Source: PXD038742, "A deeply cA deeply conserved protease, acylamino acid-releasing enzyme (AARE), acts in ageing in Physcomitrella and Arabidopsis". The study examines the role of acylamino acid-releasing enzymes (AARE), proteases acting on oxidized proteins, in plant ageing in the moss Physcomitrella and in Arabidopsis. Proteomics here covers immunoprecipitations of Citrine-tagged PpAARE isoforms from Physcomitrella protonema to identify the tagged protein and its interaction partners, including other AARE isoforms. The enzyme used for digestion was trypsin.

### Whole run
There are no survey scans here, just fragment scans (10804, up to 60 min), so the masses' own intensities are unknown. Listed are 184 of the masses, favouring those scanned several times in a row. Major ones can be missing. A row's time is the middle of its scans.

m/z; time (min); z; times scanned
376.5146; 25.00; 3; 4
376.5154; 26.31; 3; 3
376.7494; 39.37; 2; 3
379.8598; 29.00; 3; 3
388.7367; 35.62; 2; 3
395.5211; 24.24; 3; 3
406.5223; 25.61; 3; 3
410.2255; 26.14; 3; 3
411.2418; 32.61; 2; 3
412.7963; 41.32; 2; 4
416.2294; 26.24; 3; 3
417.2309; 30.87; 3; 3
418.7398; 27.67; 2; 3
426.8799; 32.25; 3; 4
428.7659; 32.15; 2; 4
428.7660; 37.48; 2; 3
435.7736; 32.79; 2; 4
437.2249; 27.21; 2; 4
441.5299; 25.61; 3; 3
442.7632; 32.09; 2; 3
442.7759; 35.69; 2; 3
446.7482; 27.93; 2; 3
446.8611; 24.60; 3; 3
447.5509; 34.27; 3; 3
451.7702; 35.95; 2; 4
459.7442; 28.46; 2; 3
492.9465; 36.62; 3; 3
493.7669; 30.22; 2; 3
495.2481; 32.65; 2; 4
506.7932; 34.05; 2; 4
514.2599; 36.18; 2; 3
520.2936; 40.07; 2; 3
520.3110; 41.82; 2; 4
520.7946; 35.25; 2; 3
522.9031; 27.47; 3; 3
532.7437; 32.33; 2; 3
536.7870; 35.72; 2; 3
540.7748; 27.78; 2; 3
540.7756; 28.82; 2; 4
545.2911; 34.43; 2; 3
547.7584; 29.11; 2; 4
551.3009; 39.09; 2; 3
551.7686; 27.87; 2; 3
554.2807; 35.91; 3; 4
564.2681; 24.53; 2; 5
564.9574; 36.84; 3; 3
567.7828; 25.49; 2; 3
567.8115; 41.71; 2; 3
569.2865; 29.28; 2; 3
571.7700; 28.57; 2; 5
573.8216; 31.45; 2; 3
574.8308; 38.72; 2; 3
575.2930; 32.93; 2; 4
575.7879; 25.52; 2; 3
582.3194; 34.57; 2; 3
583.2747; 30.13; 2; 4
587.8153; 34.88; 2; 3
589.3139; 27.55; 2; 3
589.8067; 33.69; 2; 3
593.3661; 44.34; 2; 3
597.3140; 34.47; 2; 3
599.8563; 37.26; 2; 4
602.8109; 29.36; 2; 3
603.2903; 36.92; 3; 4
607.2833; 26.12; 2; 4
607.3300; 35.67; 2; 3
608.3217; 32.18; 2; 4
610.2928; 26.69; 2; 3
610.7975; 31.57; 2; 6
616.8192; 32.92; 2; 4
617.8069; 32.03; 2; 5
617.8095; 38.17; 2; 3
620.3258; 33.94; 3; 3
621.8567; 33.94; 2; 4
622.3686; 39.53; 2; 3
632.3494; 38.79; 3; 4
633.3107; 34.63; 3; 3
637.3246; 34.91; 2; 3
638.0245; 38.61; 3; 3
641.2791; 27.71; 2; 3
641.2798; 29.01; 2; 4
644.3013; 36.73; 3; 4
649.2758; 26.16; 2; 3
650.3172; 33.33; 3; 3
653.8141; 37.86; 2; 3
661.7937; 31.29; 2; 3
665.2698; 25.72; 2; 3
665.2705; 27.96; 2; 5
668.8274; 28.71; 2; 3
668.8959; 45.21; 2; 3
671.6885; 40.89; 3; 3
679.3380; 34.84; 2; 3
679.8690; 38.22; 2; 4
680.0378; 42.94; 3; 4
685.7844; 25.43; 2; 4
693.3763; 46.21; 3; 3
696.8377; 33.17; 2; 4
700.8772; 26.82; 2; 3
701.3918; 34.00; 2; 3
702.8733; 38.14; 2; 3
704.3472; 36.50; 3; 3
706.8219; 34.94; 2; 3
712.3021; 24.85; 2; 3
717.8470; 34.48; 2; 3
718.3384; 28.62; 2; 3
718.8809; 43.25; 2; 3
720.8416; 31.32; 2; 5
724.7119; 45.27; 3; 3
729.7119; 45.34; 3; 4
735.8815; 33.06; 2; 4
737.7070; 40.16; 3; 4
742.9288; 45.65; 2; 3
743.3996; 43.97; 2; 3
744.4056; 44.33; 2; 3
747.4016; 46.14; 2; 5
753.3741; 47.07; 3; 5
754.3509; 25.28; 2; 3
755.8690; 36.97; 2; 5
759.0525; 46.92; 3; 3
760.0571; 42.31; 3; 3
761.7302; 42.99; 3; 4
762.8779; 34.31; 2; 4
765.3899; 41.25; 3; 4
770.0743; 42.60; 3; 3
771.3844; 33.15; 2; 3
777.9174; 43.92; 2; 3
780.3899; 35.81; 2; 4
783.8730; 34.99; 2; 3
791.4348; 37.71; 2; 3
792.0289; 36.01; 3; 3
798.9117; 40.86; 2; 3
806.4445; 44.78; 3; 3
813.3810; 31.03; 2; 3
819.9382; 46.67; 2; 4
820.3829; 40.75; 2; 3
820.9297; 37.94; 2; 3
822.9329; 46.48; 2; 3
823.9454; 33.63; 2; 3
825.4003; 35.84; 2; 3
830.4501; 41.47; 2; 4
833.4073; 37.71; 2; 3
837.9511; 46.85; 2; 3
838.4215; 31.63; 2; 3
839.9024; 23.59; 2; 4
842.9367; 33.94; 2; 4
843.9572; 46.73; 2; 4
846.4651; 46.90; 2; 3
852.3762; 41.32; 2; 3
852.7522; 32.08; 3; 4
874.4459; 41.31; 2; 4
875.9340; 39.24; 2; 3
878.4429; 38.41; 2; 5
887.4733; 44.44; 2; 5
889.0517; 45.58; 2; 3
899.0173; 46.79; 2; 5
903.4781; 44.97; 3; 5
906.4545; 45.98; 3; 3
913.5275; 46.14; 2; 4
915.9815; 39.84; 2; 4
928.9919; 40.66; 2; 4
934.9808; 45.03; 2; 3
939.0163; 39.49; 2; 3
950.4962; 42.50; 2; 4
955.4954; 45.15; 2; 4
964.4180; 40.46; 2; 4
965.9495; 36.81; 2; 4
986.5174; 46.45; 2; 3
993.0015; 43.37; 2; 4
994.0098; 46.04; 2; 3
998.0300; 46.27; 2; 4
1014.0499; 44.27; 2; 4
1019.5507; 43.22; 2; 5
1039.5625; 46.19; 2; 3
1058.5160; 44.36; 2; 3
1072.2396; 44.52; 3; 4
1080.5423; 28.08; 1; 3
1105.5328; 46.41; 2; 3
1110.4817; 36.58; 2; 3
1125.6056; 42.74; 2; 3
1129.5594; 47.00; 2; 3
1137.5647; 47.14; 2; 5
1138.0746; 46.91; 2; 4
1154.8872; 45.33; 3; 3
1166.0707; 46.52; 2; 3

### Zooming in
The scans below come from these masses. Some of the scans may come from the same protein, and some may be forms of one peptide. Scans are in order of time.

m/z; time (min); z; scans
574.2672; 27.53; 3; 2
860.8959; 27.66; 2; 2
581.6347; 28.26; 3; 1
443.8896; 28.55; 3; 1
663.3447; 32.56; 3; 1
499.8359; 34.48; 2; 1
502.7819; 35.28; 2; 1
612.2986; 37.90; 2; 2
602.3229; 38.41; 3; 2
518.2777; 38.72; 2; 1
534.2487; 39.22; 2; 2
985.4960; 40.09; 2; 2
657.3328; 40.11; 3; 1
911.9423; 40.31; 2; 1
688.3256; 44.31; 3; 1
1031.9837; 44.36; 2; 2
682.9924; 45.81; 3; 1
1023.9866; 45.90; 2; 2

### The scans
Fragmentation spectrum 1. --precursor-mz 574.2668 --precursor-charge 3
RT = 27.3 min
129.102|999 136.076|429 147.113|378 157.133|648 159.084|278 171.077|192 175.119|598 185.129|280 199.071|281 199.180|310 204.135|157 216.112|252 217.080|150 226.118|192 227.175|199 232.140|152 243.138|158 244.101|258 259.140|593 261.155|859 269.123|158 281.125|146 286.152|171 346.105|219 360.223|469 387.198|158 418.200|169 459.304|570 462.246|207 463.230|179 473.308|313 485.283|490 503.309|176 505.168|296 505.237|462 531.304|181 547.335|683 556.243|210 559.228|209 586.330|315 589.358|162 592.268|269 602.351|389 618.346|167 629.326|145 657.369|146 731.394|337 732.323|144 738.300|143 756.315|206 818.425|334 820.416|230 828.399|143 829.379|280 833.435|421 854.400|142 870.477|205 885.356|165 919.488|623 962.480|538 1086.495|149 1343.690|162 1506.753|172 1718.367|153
Top candidate: EGESEKNESEELVGGK (99%)
Peak labels: 129.102 [y1-H2O+], 147.113 [y1+], 204.135 [y2+], 261.155 [y3+], 360.223 [y4+], 473.308 [y5+], 602.351 [y6+], 731.394 [y7+], 756.315 [b7-H2O+], 818.425 [y8+], 885.356 [b8-H2O+]

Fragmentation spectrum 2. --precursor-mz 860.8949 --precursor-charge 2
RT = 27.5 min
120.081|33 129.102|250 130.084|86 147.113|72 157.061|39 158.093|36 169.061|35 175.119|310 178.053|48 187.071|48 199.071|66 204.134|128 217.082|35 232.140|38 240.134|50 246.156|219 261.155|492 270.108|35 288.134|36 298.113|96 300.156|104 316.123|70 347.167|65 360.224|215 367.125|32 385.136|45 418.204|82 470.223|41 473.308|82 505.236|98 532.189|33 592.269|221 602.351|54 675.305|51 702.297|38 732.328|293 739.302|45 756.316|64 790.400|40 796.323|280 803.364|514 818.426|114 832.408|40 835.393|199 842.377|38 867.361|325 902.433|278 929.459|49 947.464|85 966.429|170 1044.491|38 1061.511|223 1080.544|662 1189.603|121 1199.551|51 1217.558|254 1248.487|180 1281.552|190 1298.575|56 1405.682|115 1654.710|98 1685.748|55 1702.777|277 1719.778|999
The same neutral mass as scan 1, in a different charge state and at about the same time. Recurring here: that scan's y1+, y2+, y3+, y4+, y5+, y6+ and y8+.
Top candidate: EGESEKNESEELVGGK (99%)
Peak labels: 129.102 [y1-H2O+], 130.084 [y1-NH3+], 147.113 [y1+], 169.061 [b2-H2O+], 187.071 [b2+], 204.134 [y2+], 261.155 [y3+], 360.224 [y4+], 385.136 [b4-H2O+], 473.308 [y5+], 532.189 [b5+], 602.351 [y6+], 756.316 [b7-H2O+], 818.426 [y8+], 929.459 [y9-H2O+], 947.464 [y9+], 1044.491 [y10-NH3+], 1061.511 [y10+], 1189.603 [y11+], 1248.487 [b11+], 1405.682 [y13+]

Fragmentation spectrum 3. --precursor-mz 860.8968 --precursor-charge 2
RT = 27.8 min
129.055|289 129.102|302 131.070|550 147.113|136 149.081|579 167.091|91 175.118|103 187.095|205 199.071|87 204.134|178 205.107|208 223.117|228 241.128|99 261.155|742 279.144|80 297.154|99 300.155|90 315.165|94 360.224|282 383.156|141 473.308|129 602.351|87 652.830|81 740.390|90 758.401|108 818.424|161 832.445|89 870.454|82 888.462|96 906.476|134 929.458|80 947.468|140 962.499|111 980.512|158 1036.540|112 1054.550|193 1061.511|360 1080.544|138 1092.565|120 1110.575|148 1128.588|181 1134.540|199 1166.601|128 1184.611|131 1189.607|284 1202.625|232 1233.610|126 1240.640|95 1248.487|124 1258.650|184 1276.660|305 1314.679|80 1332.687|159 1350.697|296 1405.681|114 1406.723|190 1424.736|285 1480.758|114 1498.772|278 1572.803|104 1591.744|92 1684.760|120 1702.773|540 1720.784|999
Same neutral mass as scan 1, in a different charge state. Recurring here: that scan's y1+, y2+, y3+, y4+, y5+, y6+ and y8+.
Top candidate: EGESEKNESEELVGGK (99%)
Peak labels: 129.102 [y1-H2O+], 147.113 [y1+], 204.134 [y2+], 261.155 [y3+], 360.224 [y4+], 473.308 [y5+], 602.351 [y6+], 818.424 [y8+], 929.458 [y9-H2O+], 947.468 [y9+], 1061.511 [y10+], 1189.607 [y11+], 1248.487 [b11+], 1405.681 [y13+], 1591.744 [y15+], 1720.784 [precursor+]

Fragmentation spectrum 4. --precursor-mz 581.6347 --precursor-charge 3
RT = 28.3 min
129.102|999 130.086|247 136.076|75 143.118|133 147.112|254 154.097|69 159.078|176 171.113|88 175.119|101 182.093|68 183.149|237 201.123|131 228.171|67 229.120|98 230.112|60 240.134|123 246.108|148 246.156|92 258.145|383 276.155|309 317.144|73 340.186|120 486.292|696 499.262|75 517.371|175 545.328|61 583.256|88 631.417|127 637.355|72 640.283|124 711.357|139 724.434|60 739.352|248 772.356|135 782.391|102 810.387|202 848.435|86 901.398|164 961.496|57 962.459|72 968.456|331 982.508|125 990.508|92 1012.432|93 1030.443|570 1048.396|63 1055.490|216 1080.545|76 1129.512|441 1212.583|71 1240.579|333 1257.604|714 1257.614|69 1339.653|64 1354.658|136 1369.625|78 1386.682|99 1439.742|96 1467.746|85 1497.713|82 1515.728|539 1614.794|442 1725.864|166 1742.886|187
Top candidate: KVEESADRVQDPIEK (99%)
Peak labels: 129.102 [y1-H2O+], 130.086 [y1-NH3+], 147.112 [y1+], 228.171 [b2+], 258.145 [y2-H2O+], 276.155 [y2+], 340.186 [b3-NH3+], 486.292 [y4+], 499.262 [int. DRVQ], 1240.579 [b11-NH3+], 1257.604 [b11+], 1354.658 [b12+], 1386.682 [y12+], 1439.742 [a13+], 1467.746 [b13+], 1497.713 [y13-H2O+], 1515.728 [y13+], 1614.794 [y14+], 1742.886 [precursor+]

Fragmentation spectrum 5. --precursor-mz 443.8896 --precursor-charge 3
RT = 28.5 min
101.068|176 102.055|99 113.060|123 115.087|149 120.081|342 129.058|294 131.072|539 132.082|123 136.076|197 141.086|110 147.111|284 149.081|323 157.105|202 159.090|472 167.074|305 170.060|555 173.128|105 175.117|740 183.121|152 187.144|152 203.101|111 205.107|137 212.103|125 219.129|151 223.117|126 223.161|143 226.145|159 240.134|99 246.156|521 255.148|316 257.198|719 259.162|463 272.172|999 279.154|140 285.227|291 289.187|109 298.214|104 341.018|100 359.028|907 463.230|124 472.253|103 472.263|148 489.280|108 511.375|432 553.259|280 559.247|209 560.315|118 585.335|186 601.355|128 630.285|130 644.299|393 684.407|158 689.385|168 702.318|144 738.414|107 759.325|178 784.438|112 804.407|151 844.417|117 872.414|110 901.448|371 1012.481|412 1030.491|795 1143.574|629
Top candidate: WIESGAEREPR (99%)
Peak labels: 102.055 [imm(E)], 159.090 [imm(W)], 175.117 [y1+], 255.148 [y2-NH3+], 272.172 [y2+], 644.299 [b6+], 901.448 [y8+], 1012.481 [y9-H2O+], 1030.491 [y9+], 1143.574 [y10+]

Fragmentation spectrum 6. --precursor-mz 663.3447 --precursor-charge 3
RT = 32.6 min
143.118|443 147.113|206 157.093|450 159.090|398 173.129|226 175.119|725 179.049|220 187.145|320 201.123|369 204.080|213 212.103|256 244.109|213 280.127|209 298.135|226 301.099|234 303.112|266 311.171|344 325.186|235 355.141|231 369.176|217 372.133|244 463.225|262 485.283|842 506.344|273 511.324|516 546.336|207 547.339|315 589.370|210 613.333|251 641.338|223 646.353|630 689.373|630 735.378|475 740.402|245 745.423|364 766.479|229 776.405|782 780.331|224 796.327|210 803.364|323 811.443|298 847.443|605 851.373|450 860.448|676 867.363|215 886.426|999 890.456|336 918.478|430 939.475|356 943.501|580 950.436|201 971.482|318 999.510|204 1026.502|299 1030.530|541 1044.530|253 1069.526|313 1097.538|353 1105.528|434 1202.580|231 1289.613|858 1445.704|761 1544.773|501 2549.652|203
Top candidate: KAGENITGDLQDVGKEGQK with an M+1 precursor (90%)
Peak labels: 147.113 [y1+], 369.176 [b4-NH3+], 613.333 [b6+], 646.353 [y6+], 735.378 [y14-H2O++], 745.423 [y7+], 860.448 [y8+], 886.426 [b9+], 971.482 [y9-NH3+], 999.510 [b10+]

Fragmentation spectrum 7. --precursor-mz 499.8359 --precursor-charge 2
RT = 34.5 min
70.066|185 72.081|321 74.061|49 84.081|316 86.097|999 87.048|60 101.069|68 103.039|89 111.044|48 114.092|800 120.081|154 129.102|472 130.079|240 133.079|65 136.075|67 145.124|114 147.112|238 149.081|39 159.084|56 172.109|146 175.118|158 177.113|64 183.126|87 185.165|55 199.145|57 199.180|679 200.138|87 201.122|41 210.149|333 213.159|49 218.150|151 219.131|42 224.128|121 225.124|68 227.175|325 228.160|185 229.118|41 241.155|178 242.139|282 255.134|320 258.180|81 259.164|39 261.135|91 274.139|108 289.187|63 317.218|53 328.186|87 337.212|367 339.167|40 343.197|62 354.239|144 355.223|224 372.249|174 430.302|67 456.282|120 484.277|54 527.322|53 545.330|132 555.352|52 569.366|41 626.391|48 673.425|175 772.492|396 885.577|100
Top candidate: LIVKDLVAK (99%)
Peak labels: 72.081 [imm(V)], 84.081 [imm(K-NH3)], 86.097 [imm(L/I)], 129.102 [y1-H2O+], 147.112 [y1+], 199.180 [a2+], 200.138 [y2-H2O+], 201.122 [y2-NH3+], 218.150 [y2+], 227.175 [b2+], 317.218 [y3+], 328.186 [int. DLV], 337.212 [y6++], 343.197 [int. VKD], 430.302 [y4+], 456.282 [int. IVKD], 527.322 [y5-H2O+], 545.330 [y5+], 569.366 [b5+], 673.425 [y6+], 772.492 [y7+], 885.577 [y8+]

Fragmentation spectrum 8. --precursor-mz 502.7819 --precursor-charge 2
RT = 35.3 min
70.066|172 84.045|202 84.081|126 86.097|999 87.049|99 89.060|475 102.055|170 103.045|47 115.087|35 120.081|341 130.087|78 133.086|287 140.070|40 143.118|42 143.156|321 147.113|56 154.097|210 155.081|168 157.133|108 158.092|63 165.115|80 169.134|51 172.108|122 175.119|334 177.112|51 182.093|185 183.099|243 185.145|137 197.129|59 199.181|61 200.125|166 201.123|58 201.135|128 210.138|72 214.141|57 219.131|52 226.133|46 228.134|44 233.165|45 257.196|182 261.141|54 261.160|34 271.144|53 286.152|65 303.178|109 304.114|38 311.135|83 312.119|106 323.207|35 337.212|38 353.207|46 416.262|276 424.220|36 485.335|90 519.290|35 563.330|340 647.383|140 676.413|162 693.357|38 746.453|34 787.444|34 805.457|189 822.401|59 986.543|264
Top candidate: QAELFLQR (99%)
Peak labels: 84.045 [imm(E-H2O)], 86.097 [imm(L/I)], 102.055 [imm(E)], 120.081 [imm(F)], 158.092 [y1-NH3+], 172.108 [a2+], 175.119 [y1+], 182.093 [b2-H2O+], 233.165 [int. LF-CO], 261.160 [int. LF], 286.152 [y2-NH3+], 303.178 [y2+], 311.135 [b3-H2O+], 312.119 [b3-NH3+], 416.262 [y3+], 424.220 [b4-H2O+], 563.330 [y4+], 676.413 [y5+], 787.444 [y6-H2O+], 805.457 [y6+]

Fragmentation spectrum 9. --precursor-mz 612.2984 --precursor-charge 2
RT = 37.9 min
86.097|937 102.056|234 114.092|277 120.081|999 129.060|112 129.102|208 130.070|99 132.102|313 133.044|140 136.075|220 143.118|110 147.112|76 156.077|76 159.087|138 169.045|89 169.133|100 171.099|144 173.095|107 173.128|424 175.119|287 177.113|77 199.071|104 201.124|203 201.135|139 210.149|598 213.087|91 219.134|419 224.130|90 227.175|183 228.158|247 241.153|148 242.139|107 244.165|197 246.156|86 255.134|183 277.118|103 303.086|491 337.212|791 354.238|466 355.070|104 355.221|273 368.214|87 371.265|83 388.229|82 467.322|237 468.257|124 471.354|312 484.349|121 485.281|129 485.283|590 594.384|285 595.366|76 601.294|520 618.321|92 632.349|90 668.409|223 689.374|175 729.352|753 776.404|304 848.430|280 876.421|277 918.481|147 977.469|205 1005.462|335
Top candidate: RSIEDQFESI (99%)
Peak labels: 86.097 [imm(L/I)], 102.056 [imm(E)], 114.092 [y1-H2O+], 120.081 [imm(F)], 132.102 [y1+], 201.124 [y2-H2O+], 219.134 [y2+], 468.257 [b4-H2O+], 601.294 [b5+], 729.352 [b6+], 848.430 [a7+], 876.421 [b7+], 977.469 [a8+], 1005.462 [b8+]

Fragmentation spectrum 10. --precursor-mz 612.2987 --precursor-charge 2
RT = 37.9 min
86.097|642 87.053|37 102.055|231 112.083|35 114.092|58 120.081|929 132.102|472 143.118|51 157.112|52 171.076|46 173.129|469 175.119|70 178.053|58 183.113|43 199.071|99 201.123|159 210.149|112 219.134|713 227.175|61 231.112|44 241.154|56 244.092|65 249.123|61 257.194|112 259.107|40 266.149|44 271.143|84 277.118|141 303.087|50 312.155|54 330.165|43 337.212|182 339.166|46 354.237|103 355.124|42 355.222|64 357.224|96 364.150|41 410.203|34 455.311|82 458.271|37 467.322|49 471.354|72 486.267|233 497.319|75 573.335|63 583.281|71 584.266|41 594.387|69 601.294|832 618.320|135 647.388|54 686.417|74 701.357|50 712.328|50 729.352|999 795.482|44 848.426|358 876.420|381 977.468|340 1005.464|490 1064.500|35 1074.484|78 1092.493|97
The same precursor as scan 9 and at about the same time. Recurring here: that scan's b5+, b6+, b7+, b8+, y1+ and y2+.
Top candidate: RSIEDQFESI (99%)
Peak labels: 86.097 [imm(L/I)], 102.055 [imm(E)], 114.092 [y1-H2O+], 120.081 [imm(F)], 132.102 [y1+], 201.123 [y2-H2O+], 219.134 [y2+], 244.092 [int. DQ], 249.123 [int. FE-CO], 259.107 [int. FE-H2O], 277.118 [int. FE], 330.165 [y3-H2O+], 357.224 [b3+], 364.150 [int. FES], 458.271 [a4+], 486.267 [b4+], 583.281 [b5-H2O+], 584.266 [b5-NH3+], 601.294 [b5+], 701.357 [a6+], 712.328 [b6-NH3+], 729.352 [b6+], 848.426 [a7+], 876.420 [b7+], 977.468 [a8+], 1005.464 [b8+], 1064.500 [a9+], 1074.484 [b9-H2O+], 1092.493 [b9+]

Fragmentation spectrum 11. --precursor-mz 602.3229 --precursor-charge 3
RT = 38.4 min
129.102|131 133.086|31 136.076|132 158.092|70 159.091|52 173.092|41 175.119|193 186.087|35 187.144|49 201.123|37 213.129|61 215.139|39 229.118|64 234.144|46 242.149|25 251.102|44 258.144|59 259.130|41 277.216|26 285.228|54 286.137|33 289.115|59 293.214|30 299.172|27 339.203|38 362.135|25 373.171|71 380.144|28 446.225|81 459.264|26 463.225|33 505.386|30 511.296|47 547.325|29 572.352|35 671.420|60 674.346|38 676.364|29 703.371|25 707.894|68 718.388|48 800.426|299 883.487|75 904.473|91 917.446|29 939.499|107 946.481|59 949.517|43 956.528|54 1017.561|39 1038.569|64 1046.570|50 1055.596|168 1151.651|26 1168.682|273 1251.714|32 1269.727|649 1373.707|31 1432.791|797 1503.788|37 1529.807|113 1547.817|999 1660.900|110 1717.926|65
Top candidate: SGLDYTIVRPAGLTGER (99%)
Peak labels: 136.076 [imm(Y)], 158.092 [y1-NH3+], 175.119 [y1+], 187.144 [int. TI-CO], 201.123 [int. LD-CO], 215.139 [int. TI], 229.118 [int. LD], 242.149 [int. AGL], 258.144 [b3+], 286.137 [int. GLD], 339.203 [int. PAGL], 362.135 [int. DYT-H2O], 373.171 [b4+], 380.144 [int. DYT], 703.371 [y7+], 707.894 [y13-H2O++], 800.426 [y8+], 939.499 [y9-NH3+], 956.528 [y9+], 1038.569 [y10-NH3+], 1055.596 [y10+], 1151.651 [y11-NH3+], 1168.682 [y11+], 1251.714 [y12-H2O+], 1269.727 [y12+], 1432.791 [y13+], 1529.807 [y14-H2O+], 1547.817 [y14+], 1660.900 [y15+], 1717.926 [y16+]

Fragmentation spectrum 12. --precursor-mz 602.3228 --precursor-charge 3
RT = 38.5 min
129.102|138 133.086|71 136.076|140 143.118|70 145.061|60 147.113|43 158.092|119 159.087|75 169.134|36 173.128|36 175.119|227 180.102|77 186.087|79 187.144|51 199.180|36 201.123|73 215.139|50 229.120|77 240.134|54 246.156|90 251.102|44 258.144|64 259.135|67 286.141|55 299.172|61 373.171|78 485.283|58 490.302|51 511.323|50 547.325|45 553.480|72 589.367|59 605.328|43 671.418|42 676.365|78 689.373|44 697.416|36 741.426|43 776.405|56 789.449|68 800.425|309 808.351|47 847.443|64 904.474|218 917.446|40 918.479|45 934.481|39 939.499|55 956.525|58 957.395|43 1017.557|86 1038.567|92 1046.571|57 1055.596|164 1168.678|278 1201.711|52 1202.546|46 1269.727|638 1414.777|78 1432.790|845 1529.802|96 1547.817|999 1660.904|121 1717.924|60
Same precursor as scan 11 and at about the same time. Recurring here: that scan's y9+, y10+, y11+, y12+, y13+, y14+, y15+ and y16+.
Top candidate: SGLDYTIVRPAGLTGER (99%)
Peak labels: 136.076 [imm(Y)], 145.061 [b2+], 158.092 [y1-NH3+], 175.119 [y1+], 187.144 [int. TI-CO], 201.123 [int. LD-CO], 215.139 [int. TI], 229.120 [int. LD], 240.134 [b3-H2O+], 258.144 [b3+], 286.141 [int. GLD], 373.171 [b4+], 800.425 [y8+], 939.499 [y9-NH3+], 956.525 [y9+], 1038.567 [y10-NH3+], 1055.596 [y10+], 1168.678 [y11+], 1269.727 [y12+], 1414.777 [y13-H2O+], 1432.790 [y13+], 1529.802 [y14-H2O+], 1547.817 [y14+], 1660.904 [y15+], 1717.924 [y16+]

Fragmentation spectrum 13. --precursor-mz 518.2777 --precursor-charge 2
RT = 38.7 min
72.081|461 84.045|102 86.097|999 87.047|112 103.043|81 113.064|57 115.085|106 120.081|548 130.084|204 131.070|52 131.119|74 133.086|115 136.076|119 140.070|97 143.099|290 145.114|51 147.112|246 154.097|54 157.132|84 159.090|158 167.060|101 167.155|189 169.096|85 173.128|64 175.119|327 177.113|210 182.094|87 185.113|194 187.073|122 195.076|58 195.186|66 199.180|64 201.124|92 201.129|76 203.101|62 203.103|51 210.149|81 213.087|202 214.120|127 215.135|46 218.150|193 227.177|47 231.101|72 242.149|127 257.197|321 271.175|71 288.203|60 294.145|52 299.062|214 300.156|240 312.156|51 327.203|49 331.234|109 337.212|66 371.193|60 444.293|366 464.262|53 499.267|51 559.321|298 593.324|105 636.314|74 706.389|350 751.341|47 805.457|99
Top candidate: ETVFDGVLR (99%)
Peak labels: 72.081 [imm(V)], 84.045 [imm(E-H2O)], 86.097 [imm(L/I)], 120.081 [imm(F)], 173.128 [int. TV-CO], 175.119 [y1+], 201.124 [int. TV], 203.103 [a2+], 213.087 [b2-H2O+], 231.101 [b2+], 271.175 [y2-NH3+], 288.203 [y2+], 312.156 [b3-H2O+], 444.293 [y4+], 559.321 [y5+], 706.389 [y6+], 805.457 [y7+]

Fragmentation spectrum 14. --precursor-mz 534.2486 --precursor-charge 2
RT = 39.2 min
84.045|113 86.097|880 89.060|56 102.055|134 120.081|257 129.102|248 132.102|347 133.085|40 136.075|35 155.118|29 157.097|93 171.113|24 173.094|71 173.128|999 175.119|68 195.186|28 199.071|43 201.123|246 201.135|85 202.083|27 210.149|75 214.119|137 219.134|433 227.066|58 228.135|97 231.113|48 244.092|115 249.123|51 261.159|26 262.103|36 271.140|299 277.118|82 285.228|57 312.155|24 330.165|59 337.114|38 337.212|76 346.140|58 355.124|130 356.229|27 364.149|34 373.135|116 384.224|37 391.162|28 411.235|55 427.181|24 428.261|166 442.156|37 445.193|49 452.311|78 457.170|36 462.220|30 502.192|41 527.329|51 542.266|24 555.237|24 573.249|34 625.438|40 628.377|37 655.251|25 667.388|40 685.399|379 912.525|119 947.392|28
Against scan 9, the neutral mass is about 156.10 Da lighter. The peaks in common include that scan's y1+ and y2+. Moved by the same mass: scan 9's b5+ to 445.193 (b4+ here), b6+ to 573.249 (b5+ here).
Top candidate: SIEDQFESI (99%)
Peak labels: 84.045 [imm(E-H2O)], 86.097 [imm(L/I)], 102.055 [imm(E)], 120.081 [imm(F)], 132.102 [y1+], 173.128 [a2+], 201.123 [b2+], 219.134 [y2+], 244.092 [int. DQ], 249.123 [int. FE-CO], 277.118 [int. FE], 312.155 [b3-H2O+], 330.165 [b3+], 346.140 [int. FES-H2O], 355.124 [int. EDQ-H2O], 364.149 [int. FES], 373.135 [int. EDQ], 391.162 [int. DQF], 427.181 [b4-H2O+], 445.193 [b4+], 555.237 [b5-H2O+], 573.249 [b5+]

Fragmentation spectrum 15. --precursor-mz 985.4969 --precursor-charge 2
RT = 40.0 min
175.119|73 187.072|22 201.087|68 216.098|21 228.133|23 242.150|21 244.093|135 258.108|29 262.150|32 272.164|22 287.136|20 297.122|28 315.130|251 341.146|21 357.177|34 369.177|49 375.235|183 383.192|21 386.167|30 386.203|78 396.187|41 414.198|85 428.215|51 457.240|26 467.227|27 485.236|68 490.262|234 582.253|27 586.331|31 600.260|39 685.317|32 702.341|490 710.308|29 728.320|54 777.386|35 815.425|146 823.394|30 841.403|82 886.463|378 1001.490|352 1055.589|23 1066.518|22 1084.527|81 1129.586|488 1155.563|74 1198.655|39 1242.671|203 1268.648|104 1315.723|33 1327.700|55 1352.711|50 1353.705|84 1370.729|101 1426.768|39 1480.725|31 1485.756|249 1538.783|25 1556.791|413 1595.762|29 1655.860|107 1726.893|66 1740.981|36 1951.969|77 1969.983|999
Top candidate: GGEAVADQIKDALPDDLSR (99%)
Peak labels: 175.119 [y1+], 187.072 [int. GE], 201.087 [int. EA], 216.098 [a3+], 242.150 [int. QI], 244.093 [b3+], 258.108 [int. GEA], 262.150 [y2+], 287.136 [a4+], 297.122 [b4-H2O+], 315.130 [b4+], 357.177 [int. DQI], 375.235 [y3+], 386.203 [a5+], 396.187 [b5-H2O+], 414.198 [b5+], 428.215 [int. ADQI], 457.240 [a6+], 467.227 [b6-H2O+], 485.236 [b6+], 490.262 [y4+], 582.253 [b7-H2O+], 600.260 [b7+], 685.317 [y6-NH3+], 702.341 [y6+], 710.308 [b8-H2O+], 728.320 [b8+], 815.425 [y7+], 823.394 [b9-H2O+], 841.403 [b9+], 886.463 [y8+], 1001.490 [y9+], 1066.518 [b11-H2O+], 1084.527 [b11+], 1129.586 [y10+], 1155.563 [b12+], 1242.671 [y11+], 1268.648 [b13+], 1352.711 [y12-H2O+], 1353.705 [y12-NH3+], 1370.729 [y12+], 1480.725 [b15+], 1485.756 [y13+], 1538.783 [y14-H2O+], 1556.791 [y14+], 1595.762 [b16+], 1655.860 [y15+], 1726.893 [y16+], 1969.983 [precursor+]

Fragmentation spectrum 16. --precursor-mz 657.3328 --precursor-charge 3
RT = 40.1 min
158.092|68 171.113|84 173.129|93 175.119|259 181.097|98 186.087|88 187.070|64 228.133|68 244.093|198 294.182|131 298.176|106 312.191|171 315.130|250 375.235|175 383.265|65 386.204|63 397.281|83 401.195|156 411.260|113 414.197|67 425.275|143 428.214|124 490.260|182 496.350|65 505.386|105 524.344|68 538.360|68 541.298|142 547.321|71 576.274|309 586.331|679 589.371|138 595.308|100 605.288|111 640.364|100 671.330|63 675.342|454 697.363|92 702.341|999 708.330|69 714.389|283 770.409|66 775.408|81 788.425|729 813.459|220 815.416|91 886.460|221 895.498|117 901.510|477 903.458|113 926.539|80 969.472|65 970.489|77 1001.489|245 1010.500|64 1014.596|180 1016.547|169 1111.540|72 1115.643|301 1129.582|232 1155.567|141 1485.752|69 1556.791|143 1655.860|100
The same neutral mass as scan 15, in a different charge state and at about the same time. The peaks in common include that scan's y4+, y6+, y8+, y9+, y10+, y13+, y14+ and y15+.
Top candidate: GGEAVADQIKDALPDDLSR (99%)
Peak labels: 158.092 [y1-NH3+], 175.119 [y1+], 244.093 [b3+], 315.130 [b4+], 375.235 [y3+], 386.204 [a5+], 414.197 [b5+], 428.214 [int. ADQI], 490.260 [y4+], 605.288 [y5+], 702.341 [y6+], 886.460 [y8+], 1001.489 [y9+], 1129.582 [y10+], 1155.567 [b12+], 1485.752 [y13+], 1556.791 [y14+], 1655.860 [y15+]

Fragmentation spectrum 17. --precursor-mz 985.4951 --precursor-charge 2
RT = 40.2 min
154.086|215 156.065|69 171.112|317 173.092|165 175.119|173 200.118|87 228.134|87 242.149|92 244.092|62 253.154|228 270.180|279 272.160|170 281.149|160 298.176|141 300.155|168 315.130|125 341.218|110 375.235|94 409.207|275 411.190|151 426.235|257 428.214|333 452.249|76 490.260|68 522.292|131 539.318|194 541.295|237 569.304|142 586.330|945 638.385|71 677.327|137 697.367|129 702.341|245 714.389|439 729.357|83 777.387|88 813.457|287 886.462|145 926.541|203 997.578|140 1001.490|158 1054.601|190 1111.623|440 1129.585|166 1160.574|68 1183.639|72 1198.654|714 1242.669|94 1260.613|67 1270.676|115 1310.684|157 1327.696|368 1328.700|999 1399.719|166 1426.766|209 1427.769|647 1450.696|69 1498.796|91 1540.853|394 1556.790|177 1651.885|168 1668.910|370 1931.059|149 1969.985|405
The same neutral mass as scan 16, at another charge and at about the same time. Shared peaks include that scan's y1+, y3+, y4+, y6+, y8+, y9+, y10+ and y14+.
Top candidate: GGEAVADQIKDALPDDLSR (90%)
Peak labels: 175.119 [y1+], 244.092 [b3+], 315.130 [b4+], 375.235 [y3+], 490.260 [y4+], 702.341 [y6+], 886.462 [y8+], 1001.490 [y9+], 1129.585 [y10+], 1242.669 [y11+], 1556.790 [y14+], 1969.985 [precursor+]

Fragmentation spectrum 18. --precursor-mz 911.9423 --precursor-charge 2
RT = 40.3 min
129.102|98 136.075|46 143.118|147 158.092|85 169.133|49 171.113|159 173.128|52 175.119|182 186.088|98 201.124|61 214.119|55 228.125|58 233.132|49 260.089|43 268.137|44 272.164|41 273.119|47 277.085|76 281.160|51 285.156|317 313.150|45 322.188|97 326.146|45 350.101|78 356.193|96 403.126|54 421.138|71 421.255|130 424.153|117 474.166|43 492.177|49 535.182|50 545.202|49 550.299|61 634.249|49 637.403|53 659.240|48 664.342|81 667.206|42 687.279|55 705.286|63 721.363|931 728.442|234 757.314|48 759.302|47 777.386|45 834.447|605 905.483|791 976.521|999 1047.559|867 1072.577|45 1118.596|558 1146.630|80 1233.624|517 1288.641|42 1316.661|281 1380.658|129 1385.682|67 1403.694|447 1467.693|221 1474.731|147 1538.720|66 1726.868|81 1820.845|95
Top candidate: AVNASM(ox)DAAAAIGNEVFR (99%)
Peak labels: 143.118 [a2+], 158.092 [y1-NH3+], 171.113 [b2+], 175.119 [y1+], 186.088 [int. NA], 214.119 [int. VN], 273.119 [int. NAS], 285.156 [b3+], 322.188 [y2+], 350.101 [int. SM(ox)D], 356.193 [b4+], 421.138 [int. ASM(ox)D], 421.255 [y3+], 550.299 [y4+], 664.342 [y5+], 687.279 [b7-H2O+], 705.286 [b7+], 721.363 [y6+], 759.302 [b8-NH3+], 834.447 [y7+], 905.483 [y8+], 976.521 [y9+], 1047.559 [y10+], 1118.596 [y11+], 1233.624 [y12+], 1316.661 [y13-CH4SO+], 1380.658 [y13+], 1403.694 [y14-CH4SO+], 1467.693 [y14+], 1474.731 [y15-CH4SO+], 1538.720 [y15+]
Likely interfering peptide: SDGFVVQTGDPEGPAEGFVDPATGKVR, 3+, precursor 911.45. Ions: 260.089 [b3+], 728.442 [y7+], 1146.630 [y11+], 1726.868 [y17+]

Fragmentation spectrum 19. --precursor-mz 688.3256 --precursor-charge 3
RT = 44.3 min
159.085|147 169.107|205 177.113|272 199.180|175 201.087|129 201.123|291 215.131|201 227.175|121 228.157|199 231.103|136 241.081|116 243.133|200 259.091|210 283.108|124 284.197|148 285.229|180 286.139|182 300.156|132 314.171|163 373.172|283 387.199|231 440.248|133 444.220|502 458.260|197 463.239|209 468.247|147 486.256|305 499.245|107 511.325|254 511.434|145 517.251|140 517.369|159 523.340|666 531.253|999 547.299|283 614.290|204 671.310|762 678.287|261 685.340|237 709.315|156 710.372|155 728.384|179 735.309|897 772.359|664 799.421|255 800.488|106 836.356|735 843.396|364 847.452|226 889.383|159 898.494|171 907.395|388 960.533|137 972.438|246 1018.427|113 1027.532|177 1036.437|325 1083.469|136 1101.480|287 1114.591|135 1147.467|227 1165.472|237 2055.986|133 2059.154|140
Top candidate: LGDSLIEAVEEATGM(ox)SGPDR (99%)
Peak labels: 199.180 [int. LI-CO], 201.087 [int. EA], 201.123 [int. SL], 227.175 [int. LI], 241.081 [int. EE-H2O], 243.133 [int. IE], 259.091 [int. EE], 286.139 [b3+], 300.156 [int. EAV], 314.171 [int. IEA], 373.172 [b4+], 387.199 [y3+], 444.220 [y4+], 458.260 [a5+], 468.247 [b5-H2O+], 486.256 [b5+], 531.253 [y5+], 614.290 [y6-CH4SO+], 671.310 [y7-CH4SO+], 678.287 [y6+], 710.372 [b7-H2O+], 728.384 [b7+], 735.309 [y7+], 772.359 [y8-CH4SO+], 799.421 [b8+], 836.356 [y8+], 843.396 [y9-CH4SO+], 889.383 [y9-H2O+], 898.494 [b9+], 907.395 [y9+], 972.438 [y10-CH4SO+], 1018.427 [y10-H2O+], 1027.532 [b10+], 1036.437 [y10+], 1101.480 [y11-CH4SO+], 1147.467 [y11-H2O+], 1165.472 [y11+]

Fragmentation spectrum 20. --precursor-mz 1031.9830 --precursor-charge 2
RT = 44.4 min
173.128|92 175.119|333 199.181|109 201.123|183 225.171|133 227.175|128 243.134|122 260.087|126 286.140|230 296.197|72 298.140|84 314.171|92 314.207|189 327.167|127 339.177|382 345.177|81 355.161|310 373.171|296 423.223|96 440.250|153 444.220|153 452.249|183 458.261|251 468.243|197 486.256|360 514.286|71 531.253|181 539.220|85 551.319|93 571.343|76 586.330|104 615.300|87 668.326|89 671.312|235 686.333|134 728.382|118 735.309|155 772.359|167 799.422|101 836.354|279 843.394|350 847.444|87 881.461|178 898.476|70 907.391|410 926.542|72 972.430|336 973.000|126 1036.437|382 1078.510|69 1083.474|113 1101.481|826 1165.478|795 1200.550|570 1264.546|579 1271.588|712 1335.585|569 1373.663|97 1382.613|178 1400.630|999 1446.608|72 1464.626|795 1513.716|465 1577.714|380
Same neutral mass as scan 19, in a different charge state and at about the same time. Recurring here: that scan's b8+, y4+, y5+, y7+, y8+, y9+, y10+ and y11+.
Top candidate: LGDSLIEAVEEATGM(ox)SGPDR (99%)
Peak labels: 173.128 [int. SL-CO], 175.119 [y1+], 199.181 [int. LI-CO], 201.123 [int. SL], 227.175 [int. LI], 243.134 [int. IE], 260.087 [int. GDS], 286.140 [b3+], 296.197 [int. SLI-H2O], 314.171 [int. IEA], 314.207 [int. SLI], 345.177 [a4+], 355.161 [b4-H2O+], 373.171 [b4+], 444.220 [y4+], 458.261 [a5+], 468.243 [b5-H2O+], 486.256 [b5+], 531.253 [y5+], 671.312 [y7-CH4SO+], 728.382 [b7+], 735.309 [y7+], 772.359 [y8-CH4SO+], 799.422 [b8+], 836.354 [y8+], 843.394 [y9-CH4SO+], 907.391 [y9+], 1036.437 [y10+], 1101.481 [y11-CH4SO+], 1165.478 [y11+], 1200.550 [y12-CH4SO+], 1264.546 [y12+], 1271.588 [y13-CH4SO+], 1335.585 [y13+], 1400.630 [y14-CH4SO+], 1446.608 [y14-H2O+], 1464.626 [y14+], 1513.716 [y15-CH4SO+], 1577.714 [y15+]

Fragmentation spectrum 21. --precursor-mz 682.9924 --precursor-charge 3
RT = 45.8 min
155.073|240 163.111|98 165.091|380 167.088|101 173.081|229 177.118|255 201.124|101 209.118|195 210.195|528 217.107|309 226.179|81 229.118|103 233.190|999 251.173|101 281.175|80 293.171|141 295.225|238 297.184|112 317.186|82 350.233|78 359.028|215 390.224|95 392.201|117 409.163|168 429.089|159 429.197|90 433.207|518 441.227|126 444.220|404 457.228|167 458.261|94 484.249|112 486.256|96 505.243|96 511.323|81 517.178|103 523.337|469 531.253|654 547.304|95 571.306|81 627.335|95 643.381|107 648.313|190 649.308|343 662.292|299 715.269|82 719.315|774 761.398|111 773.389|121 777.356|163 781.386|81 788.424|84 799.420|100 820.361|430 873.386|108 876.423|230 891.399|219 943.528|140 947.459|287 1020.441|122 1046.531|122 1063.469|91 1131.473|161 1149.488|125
Against scan 20, this peptide measures about 16.00 Da lighter. The peaks in common include scan 20's b5+, b8+, y4+ and y5+. Moved by the same mass: scan 20's y7+ to 719.315, y8+ to 820.361, y9+ to 891.399, y10+ to 1020.441, y11+ to 1149.488.
Top candidate: LGDSLIEAVEEATGMSGPDR (99%)
Peak labels: 429.197 [int. EAVE], 444.220 [y4+], 458.261 [a5+], 486.256 [b5+], 531.253 [y5+], 662.292 [y6+], 719.315 [y7+], 799.420 [b8+], 820.361 [y8+], 873.386 [y9-H2O+], 891.399 [y9+], 1020.441 [y10+], 1131.473 [y11-H2O+], 1149.488 [y11+]
Likely interfering peptide: IAVEGQSDSIVADIENMVR, 3+, precursor 682.68. Ions: 648.313 [y5+], 761.398 [y6+], 876.423 [y7+], 947.459 [y8+], 1046.531 [y9+]

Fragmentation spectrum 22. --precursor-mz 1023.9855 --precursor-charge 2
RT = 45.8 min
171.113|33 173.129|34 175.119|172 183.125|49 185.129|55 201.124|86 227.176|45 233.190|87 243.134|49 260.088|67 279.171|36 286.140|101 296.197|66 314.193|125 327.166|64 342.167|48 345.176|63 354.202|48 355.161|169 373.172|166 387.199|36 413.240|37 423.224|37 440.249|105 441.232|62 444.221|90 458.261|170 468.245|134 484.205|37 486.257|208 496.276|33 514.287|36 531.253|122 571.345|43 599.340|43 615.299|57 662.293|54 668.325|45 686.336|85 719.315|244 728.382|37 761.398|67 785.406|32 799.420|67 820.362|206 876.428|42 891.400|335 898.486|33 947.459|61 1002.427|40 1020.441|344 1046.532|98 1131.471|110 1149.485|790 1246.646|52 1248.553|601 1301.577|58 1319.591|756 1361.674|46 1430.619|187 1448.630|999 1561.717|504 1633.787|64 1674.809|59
Same neutral mass as scan 21, at another charge and at about the same time. Shared peaks include that scan's y4+, y5+, y6+, y7+, y8+, y9+, y10+ and y11+.
Top candidate: LGDSLIEAVEEATGMSGPDR (99%)
Peak labels: 171.113 [b2+], 173.129 [int. SL-CO], 175.119 [y1+], 201.124 [int. SL], 227.176 [int. LI], 243.134 [int. IE], 260.088 [int. GDS], 286.140 [b3+], 345.176 [a4+], 355.161 [b4-H2O+], 373.172 [b4+], 387.199 [y3+], 444.221 [y4+], 458.261 [a5+], 468.245 [b5-H2O+], 486.257 [b5+], 531.253 [y5+], 571.345 [a6+], 599.340 [b6+], 662.293 [y6+], 719.315 [y7+], 728.382 [b7+], 799.420 [b8+], 820.362 [y8+], 891.400 [y9+], 898.486 [b9+], 1002.427 [y10-H2O+], 1020.441 [y10+], 1131.471 [y11-H2O+], 1149.485 [y11+], 1248.553 [y12+], 1301.577 [y13-H2O+], 1319.591 [y13+], 1430.619 [y14-H2O+], 1448.630 [y14+], 1561.717 [y15+], 1674.809 [y16+]
Likely interfering peptide: IAVEGQSDSIVADIENMVR, 2+, precursor 1023.51. Ions: 185.129 [b2+], 413.240 [b4+], 761.398 [y6+], 876.428 [y7+], 947.459 [y8+], 1046.532 [y9+], 1246.646 [y11+], 1361.674 [y12+], 1633.787 [y15+]

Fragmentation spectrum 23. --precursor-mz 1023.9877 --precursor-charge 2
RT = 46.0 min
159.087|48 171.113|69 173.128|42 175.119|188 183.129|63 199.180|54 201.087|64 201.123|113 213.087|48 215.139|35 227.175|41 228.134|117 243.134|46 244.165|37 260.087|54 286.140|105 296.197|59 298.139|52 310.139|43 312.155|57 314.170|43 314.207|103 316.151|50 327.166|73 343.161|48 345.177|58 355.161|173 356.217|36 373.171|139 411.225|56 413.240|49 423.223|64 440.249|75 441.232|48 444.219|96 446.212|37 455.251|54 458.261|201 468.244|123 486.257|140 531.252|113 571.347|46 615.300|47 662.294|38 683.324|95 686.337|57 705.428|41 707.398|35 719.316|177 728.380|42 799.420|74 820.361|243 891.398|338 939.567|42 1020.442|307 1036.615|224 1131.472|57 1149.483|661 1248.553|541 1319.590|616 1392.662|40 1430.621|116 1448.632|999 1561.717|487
The same precursor as scan 22 and at about the same time. Shared peaks include that scan's y8+, y9+, y10+, y11+, y12+, y13+, y14+ and y15+.
Top candidate: LGDSLIEAVEEATGMSGPDR (99%)
Peak labels: 171.113 [b2+], 173.128 [int. SL-CO], 175.119 [y1+], 199.180 [int. LI-CO], 201.087 [int. EA], 201.123 [int. SL], 213.087 [int. PD], 215.139 [int. IE-CO], 227.175 [int. LI], 243.134 [int. IE], 260.087 [int. GDS], 286.140 [b3+], 296.197 [int. SLI-H2O], 298.139 [int. DSL-H2O], 314.170 [int. IEA], 314.207 [int. SLI], 316.151 [int. DSL], 345.177 [a4+], 355.161 [b4-H2O+], 356.217 [int. LIE], 373.171 [b4+], 413.240 [int. IEAV], 444.219 [y4+], 458.261 [a5+], 468.244 [b5-H2O+], 486.257 [b5+], 531.252 [y5+], 662.294 [y6+], 719.316 [y7+], 728.380 [b7+], 799.420 [b8+], 820.361 [y8+], 891.398 [y9+], 1020.442 [y10+], 1131.472 [y11-H2O+], 1149.483 [y11+], 1248.553 [y12+], 1319.590 [y13+], 1430.621 [y14-H2O+], 1448.632 [y14+], 1561.717 [y15+]

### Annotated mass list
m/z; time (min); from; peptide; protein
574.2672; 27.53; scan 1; EGESEKNESEELVGGK; NAD(P)-binding domain-containing protein (A0A7I4F661)
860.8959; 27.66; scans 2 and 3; EGESEKNESEELVGGK; NAD(P)-binding domain-containing protein (A0A7I4F661)
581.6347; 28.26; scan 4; KVEESADRVQDPIEK; NAD(P)-binding domain-containing protein (A0A7I4F661)
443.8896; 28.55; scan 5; WIESGAEREPR; RRM domain-containing protein (A0A2K1J6J6)
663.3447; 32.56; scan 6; KAGENITGDLQDVGKEGQK with an M+1 precursor; NAD(P)-binding domain-containing protein (A0A7I4F661)
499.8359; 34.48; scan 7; LIVKDLVAK; NAD(P)-binding domain-containing protein (A0A7I4F661)
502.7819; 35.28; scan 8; QAELFLQR; NAD(P)-binding domain-containing protein (A0A7I4F661)
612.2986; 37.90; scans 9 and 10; RSIEDQFESI; NAD(P)-binding domain-containing protein (A0A7I4F661)
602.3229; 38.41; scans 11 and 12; SGLDYTIVRPAGLTGER; NAD(P)-binding domain-containing protein (A0A7I4F661)
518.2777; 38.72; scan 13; ETVFDGVLR; RRM domain-containing protein (A0A2K1J6J6)
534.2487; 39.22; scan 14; SIEDQFESI; NAD(P)-binding domain-containing protein (A0A7I4F661)
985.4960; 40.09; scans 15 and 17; GGEAVADQIKDALPDDLSR; NAD(P)-binding domain-containing protein (A0A7I4F661)
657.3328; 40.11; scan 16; GGEAVADQIKDALPDDLSR; NAD(P)-binding domain-containing protein (A0A7I4F661)
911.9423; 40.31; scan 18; AVNASM(ox)DAAAAIGNEVFR; NAD(P)-binding domain-containing protein (A0A7I4F661)
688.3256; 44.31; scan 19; LGDSLIEAVEEATGM(ox)SGPDR; NAD(P)-binding domain-containing protein (A0A7I4F661)
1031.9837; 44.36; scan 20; LGDSLIEAVEEATGM(ox)SGPDR; NAD(P)-binding domain-containing protein (A0A7I4F661)
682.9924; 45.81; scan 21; LGDSLIEAVEEATGMSGPDR; NAD(P)-binding domain-containing protein (A0A7I4F661)
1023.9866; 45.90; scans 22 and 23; LGDSLIEAVEEATGMSGPDR; NAD(P)-binding domain-containing protein (A0A7I4F661)

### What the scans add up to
- Scans 1, 2, 3, 4, 6, 7, 8, 9, 10, 11, 12, 14, 15, 16, 17, 18, 19, 20, 21, 22 and 23: 11 peptides of NAD(P)-binding domain-containing protein (LOC112292593, A0A7I4F661, Physcomitrium patens). These scans cover residues 284-302, 307-325, 344-396, 405-420, 473-481, 590-614 and 667-676 of its 676 residues.
- Scans 5 and 13: 2 peptides of RRM domain-containing protein (LOC112293697, A0A2K1J6J6, Physcomitrium patens). These scans cover residues 241-251 and 835-843 of its 927 residues.